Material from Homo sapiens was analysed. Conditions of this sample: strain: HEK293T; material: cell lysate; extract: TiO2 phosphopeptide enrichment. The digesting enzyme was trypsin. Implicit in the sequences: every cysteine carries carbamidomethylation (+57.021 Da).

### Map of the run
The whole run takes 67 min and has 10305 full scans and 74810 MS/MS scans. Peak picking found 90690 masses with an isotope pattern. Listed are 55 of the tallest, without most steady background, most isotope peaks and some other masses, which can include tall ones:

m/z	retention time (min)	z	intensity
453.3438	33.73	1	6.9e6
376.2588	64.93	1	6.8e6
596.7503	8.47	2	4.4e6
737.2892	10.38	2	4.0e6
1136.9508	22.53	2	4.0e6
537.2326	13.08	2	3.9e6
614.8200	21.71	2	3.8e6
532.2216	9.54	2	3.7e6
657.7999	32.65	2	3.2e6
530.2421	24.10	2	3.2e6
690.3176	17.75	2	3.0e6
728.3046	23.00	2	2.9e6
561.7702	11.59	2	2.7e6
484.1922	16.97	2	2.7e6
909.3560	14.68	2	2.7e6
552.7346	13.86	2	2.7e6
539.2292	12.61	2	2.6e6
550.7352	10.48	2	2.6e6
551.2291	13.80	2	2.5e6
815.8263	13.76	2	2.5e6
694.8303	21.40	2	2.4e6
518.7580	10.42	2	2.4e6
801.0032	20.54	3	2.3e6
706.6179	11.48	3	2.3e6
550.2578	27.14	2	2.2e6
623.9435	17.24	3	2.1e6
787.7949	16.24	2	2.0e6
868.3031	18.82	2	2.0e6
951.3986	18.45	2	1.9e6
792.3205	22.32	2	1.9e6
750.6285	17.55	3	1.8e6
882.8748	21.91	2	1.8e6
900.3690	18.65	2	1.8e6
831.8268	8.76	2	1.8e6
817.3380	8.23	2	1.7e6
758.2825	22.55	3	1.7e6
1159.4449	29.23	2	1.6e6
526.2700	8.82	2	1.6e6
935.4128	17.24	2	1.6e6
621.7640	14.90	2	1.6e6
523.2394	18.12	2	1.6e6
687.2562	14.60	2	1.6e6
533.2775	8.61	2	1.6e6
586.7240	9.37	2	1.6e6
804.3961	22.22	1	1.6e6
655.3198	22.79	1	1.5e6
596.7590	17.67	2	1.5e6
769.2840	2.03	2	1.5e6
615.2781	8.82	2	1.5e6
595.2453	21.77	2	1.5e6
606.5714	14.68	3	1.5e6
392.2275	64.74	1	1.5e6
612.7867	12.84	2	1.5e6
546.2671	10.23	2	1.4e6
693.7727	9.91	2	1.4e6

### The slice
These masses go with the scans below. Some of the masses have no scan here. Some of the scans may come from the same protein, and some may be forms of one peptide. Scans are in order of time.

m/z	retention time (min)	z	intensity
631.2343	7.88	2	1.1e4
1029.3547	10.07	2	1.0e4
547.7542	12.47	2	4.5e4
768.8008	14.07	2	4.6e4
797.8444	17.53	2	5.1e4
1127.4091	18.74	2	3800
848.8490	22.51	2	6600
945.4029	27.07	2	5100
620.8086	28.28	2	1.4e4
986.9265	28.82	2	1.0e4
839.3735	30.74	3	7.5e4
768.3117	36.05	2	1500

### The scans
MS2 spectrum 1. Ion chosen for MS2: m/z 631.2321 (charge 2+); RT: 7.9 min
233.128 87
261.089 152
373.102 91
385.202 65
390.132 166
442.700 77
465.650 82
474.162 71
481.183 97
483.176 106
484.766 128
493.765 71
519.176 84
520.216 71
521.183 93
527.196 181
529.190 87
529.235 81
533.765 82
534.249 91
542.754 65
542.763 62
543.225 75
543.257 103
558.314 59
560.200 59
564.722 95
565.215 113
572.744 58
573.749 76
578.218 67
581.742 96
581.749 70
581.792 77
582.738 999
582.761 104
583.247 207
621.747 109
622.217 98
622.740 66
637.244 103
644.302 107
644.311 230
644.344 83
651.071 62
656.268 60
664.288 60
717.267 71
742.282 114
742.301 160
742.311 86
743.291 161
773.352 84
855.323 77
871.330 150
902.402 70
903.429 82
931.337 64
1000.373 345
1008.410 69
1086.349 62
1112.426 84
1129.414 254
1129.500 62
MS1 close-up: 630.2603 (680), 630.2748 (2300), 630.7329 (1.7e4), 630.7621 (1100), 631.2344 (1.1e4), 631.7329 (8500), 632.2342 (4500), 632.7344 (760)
Ranking: unidentified

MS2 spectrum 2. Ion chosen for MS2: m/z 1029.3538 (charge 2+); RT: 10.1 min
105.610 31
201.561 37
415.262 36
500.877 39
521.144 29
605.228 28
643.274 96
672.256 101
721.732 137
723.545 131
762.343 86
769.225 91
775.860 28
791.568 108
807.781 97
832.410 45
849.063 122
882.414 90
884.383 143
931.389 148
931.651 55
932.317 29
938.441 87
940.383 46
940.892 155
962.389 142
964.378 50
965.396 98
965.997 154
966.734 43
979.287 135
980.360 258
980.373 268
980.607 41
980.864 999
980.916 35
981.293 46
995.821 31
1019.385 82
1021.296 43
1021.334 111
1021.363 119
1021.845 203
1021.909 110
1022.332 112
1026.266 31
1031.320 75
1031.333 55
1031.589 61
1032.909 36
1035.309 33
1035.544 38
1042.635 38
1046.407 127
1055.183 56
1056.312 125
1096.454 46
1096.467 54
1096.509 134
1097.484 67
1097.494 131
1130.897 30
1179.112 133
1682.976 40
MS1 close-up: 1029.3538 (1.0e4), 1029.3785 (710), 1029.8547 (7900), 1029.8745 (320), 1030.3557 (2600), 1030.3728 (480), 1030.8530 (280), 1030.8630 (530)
Ranking: no peptide assigned

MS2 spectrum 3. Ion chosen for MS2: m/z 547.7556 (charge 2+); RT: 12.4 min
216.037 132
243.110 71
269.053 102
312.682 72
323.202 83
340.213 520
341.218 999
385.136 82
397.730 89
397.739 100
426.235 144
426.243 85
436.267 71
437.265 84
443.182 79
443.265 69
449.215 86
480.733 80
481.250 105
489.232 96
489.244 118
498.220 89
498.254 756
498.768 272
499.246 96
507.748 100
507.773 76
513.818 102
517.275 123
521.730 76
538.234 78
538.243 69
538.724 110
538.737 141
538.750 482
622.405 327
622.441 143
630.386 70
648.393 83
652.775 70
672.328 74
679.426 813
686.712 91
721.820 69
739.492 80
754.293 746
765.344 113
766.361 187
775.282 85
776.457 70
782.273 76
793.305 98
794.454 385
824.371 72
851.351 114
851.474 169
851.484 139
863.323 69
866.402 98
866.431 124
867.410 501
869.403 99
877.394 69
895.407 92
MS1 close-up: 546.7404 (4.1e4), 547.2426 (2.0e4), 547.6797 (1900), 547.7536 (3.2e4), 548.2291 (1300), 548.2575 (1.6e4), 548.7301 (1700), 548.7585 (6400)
Ranking: no peptide assigned

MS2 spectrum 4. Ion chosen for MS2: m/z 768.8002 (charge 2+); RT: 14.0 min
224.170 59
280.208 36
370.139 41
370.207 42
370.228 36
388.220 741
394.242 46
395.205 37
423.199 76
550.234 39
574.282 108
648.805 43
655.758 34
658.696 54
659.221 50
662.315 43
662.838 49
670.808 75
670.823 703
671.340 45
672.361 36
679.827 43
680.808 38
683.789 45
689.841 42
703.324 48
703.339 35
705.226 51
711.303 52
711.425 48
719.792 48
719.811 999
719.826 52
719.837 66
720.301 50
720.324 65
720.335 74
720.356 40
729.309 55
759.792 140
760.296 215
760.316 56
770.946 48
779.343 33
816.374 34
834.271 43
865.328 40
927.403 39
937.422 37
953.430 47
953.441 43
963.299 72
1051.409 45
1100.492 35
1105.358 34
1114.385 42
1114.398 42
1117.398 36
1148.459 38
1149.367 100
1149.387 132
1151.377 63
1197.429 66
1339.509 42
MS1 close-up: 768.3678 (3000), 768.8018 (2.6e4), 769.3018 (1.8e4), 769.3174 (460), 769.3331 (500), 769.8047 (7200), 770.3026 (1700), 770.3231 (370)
Ranking:
- KLT(+79.97)S(+79.97)DEEGEPSGK, probability 99%
Fragment matches: 719.81 [precursor-H3PO4++], 388.22 [y4+], 760.30 [precursor-NH3++], 759.79 [precursor-H2O++], 574.28 [y6+], 1149.37 [b9+], 423.20 [b3+], 963.30 [b7+], 1197.43 [y11-H3PO4+], 705.23 [b5+], 703.32 [y7+], 1051.41 [b9-H3PO4+], 834.27 [b6+], 370.21 [y4-H2O+], 1114.40 [y10+], 865.33 [b7-H3PO4+], 1148.46 [b10-H3PO4+], 395.21 [a3+], 655.76 [y12-H3PO4++]

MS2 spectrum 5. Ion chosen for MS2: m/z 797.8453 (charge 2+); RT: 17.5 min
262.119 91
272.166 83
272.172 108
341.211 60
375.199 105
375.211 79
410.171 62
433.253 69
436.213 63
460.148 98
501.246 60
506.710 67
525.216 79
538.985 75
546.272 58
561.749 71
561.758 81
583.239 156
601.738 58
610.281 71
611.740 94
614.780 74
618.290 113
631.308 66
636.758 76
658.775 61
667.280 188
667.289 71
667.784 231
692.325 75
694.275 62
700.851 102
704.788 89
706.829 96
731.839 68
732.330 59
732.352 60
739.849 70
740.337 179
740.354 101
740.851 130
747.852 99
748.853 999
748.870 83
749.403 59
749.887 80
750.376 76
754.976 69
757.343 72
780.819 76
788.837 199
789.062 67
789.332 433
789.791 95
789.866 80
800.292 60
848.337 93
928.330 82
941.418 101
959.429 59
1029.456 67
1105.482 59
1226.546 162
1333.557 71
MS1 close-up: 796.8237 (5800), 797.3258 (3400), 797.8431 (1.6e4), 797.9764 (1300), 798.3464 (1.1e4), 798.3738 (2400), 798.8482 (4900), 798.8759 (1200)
Ranking:
- NFIGNSNHGSQS(+79.97)PR, probability 65%
- NFIGNSNHGS(+79.97)QSPR, probability 20%
The peaks do not settle the modification site.
Fragment matches, taking the likeliest candidate: 748.85 [precursor-H3PO4++], 789.33 [precursor-NH3++], 788.84 [precursor-H2O++], 618.29 [y12-H3PO4++], 272.17 [y2+], 375.20 [b3+], 941.42 [b9+], 848.34 [y7+], 262.12 [b2+], 561.76 [y11-H3PO4++], 525.22 [y9++], 750.38 [y7-H3PO4+], 667.29 [y12++], 1333.56 [y12+], 658.78 [y12-NH3++], 546.27 [b5+], 601.74 [y11-H2O++]

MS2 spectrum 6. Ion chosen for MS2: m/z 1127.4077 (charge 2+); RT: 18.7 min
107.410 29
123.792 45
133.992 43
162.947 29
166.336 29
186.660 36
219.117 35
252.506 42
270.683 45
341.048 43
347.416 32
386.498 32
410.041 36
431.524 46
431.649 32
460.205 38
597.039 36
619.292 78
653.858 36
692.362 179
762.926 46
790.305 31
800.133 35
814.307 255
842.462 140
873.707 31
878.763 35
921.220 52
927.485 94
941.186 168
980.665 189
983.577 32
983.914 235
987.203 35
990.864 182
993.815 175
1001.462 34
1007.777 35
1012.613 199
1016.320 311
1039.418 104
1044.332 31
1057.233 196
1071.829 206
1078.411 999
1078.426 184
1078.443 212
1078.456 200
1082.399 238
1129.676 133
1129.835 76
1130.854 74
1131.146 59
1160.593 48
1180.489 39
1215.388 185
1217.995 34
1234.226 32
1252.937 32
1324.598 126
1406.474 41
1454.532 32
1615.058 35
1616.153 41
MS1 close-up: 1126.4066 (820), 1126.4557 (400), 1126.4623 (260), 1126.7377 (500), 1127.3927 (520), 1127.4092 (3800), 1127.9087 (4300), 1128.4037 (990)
Ranking:
- M(+15.99)QNT(+79.97)DDEERPQLS(+79.97)DDER, probability 60%
- something unlisted, probability 40%
Fragment matches: 1078.41 [precursor-H3PO4++], 814.31 [y6+], 1215.39 [b9+], 1039.42 [y8+]

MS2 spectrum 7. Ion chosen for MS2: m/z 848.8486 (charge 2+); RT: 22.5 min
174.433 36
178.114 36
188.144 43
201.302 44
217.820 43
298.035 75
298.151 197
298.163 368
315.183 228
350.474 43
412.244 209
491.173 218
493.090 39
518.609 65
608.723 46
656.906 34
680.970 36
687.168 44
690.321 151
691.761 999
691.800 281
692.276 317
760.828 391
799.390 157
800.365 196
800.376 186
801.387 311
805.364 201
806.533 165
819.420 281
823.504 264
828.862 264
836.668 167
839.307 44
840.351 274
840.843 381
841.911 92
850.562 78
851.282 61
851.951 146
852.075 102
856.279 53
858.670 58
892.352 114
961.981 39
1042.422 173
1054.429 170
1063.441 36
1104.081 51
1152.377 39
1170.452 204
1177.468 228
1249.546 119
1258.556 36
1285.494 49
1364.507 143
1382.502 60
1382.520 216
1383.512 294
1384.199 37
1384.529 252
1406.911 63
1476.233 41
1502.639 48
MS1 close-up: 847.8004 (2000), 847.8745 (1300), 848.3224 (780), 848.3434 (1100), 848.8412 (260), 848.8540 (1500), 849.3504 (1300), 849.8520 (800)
Ranking:
- WKPDYDSAASEY(+79.97)GK, probability 90%
Fragment matches: 691.76 [y12++], 1383.51 [y12+ isotope], 840.35 [precursor-NH3++], 315.18 [b2+], 1382.52 [y12+], 412.24 [b3+], 1170.45 [y10+], 805.36 [b6+], 298.15 [b2-NH3+], 690.32 [b5+], 1364.51 [y12-H2O+], 892.35 [y8+], 1285.49 [y11+]

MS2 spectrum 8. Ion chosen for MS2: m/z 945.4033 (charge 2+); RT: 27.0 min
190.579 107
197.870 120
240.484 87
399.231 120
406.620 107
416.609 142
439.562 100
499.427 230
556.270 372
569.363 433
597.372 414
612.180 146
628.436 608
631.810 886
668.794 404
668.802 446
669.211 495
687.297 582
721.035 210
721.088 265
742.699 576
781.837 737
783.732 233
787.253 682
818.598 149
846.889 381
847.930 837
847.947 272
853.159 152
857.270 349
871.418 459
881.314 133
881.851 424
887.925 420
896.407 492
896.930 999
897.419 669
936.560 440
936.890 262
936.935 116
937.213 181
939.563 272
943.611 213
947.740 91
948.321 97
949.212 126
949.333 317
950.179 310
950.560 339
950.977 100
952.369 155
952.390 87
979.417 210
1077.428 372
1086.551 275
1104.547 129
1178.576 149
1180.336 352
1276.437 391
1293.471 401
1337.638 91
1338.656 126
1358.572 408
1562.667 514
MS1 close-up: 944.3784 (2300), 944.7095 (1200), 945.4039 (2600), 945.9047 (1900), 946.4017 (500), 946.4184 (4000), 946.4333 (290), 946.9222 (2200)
Ranking:
- S(+79.97)DDSKSSS(+79.97)PELVTHLK, probability 45%
- S(+79.97)DDSKS(+79.97)SSPELVTHLK, probability 15%
- S(+79.97)DDS(+79.97)KSSSPELVTHLK, probability 10%
- S(+79.97)DDSKSS(+79.97)SPELVTHLK, probability 5%
- something unlisted, probability 25%
The peaks do not settle the modification site.
Fragment matches, taking the likeliest candidate: 787.25 [b7+], 896.41 [precursor-H3PO4++], 936.56 [y8+], 597.37 [y5+], 1180.34 [b10+], 936.89 [precursor-NH3++], 937.21 [b8-NH3+]

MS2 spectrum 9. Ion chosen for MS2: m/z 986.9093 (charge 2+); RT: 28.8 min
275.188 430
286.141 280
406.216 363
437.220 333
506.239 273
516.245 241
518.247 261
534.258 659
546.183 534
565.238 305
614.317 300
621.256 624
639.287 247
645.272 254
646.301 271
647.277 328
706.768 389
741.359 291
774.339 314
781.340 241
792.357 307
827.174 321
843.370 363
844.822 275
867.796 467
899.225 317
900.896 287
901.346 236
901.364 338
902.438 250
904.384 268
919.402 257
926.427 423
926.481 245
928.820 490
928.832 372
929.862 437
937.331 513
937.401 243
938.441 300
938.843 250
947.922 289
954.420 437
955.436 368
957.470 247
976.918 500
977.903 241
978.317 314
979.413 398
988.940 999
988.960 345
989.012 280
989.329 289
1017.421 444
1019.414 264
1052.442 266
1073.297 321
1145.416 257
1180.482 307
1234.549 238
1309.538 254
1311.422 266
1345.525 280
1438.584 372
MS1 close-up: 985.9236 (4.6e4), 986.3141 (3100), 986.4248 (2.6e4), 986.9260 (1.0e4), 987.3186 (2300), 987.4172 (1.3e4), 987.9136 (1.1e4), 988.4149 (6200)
Ranking: no peptide assigned

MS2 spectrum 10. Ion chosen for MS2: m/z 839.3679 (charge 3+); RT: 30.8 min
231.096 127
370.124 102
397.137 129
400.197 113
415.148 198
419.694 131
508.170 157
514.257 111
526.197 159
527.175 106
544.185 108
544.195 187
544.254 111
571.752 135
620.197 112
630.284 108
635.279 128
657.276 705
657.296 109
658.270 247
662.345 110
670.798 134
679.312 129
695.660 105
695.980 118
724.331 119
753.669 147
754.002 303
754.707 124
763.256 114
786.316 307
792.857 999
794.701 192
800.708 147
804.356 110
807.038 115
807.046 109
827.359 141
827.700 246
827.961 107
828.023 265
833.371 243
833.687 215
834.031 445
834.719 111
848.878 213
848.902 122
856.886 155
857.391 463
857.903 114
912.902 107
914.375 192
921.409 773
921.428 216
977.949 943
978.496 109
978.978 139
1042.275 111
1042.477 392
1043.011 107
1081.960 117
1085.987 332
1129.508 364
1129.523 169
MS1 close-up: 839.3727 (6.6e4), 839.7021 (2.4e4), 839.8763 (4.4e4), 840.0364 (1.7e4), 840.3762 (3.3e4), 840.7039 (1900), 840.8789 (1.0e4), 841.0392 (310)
Ranking:
- EESSELEQPFAQDTSS(+79.97)VGPDRK, probability 55%
- EESSELEQPFAQDTS(+79.97)SVGPDRK, probability 25%
- EESSELEQPFAQDT(+79.97)SSVGPDRK, probability 10%
The peaks do not settle the modification site.
Fragment matches, taking the likeliest candidate: 792.86 [y14++], 977.95 [y17++], 921.41 [y16++], 657.28 [b6-H2O+], 1042.48 [y18++], 1129.51 [y20++], 1085.99 [y19++], 786.32 [b7-H2O+], 833.37 [precursor-H2O+++], 833.69 [precursor-NH3+++], 415.15 [b4-H2O+], 914.38 [b8-H2O+], 856.89 [y15++], 670.80 [y12++], 419.69 [y7++], 635.28 [y11++], 231.10 [a2+], 724.33 [y19+++], 544.19 [b5-H2O+], 912.90 [y16-NH3++]

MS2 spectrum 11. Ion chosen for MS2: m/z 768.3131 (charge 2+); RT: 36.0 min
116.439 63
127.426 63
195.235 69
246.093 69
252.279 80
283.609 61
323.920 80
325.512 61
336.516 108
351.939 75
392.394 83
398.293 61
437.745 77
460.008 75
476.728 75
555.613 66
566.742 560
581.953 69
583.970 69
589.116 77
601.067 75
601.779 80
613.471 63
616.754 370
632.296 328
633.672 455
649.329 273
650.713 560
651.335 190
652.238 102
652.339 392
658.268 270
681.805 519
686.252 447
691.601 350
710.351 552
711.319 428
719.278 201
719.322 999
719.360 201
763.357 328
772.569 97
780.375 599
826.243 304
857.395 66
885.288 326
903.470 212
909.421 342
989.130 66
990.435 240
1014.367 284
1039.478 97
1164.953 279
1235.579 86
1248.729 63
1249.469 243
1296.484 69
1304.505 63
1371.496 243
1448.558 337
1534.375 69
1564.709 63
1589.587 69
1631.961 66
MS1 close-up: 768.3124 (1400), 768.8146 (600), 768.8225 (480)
Ranking:
- SSLS(+79.97)GDEEDELFK, probability 85%
- something unlisted, probability 15%
Fragment matches: 719.32 [precursor-H3PO4++], 780.38 [y6+], 909.42 [y7+], 632.30 [y11-H3PO4++], 763.36 [y6-NH3+], 885.29 [b8+], 658.27 [b7-H3PO4+], 1371.50 [b12-H2O+], 651.34 [y5+]

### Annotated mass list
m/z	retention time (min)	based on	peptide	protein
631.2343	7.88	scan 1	unlabelled	-
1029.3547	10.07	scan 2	unlabelled	-
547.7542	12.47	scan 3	unlabelled	-
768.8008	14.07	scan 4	KLT(+79.97)S(+79.97)DEEGEPSGK	LEO1
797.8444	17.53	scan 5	NFIGNSNHGSQS(+79.97)PR (site uncertain)	MECOM
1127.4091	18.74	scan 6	M(+15.99)QNT(+79.97)DDEERPQLS(+79.97)DDER (uncertain)	LEO1, if the peptide is right
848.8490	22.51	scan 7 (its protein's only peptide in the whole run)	WKPDYDSAASEY(+79.97)GK	NAPG (rests on one peptide)
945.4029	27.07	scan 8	S(+79.97)DDSKSSS(+79.97)PELVTHLK (only a guess)	ARHGAP1, if the peptide is right
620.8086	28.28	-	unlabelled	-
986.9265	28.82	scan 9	unlabelled	-
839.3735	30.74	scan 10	EESSELEQPFAQDTSS(+79.97)VGPDRK (site uncertain)	SAFB (or a close relative)
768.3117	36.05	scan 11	SSLS(+79.97)GDEEDELFK	FKBP15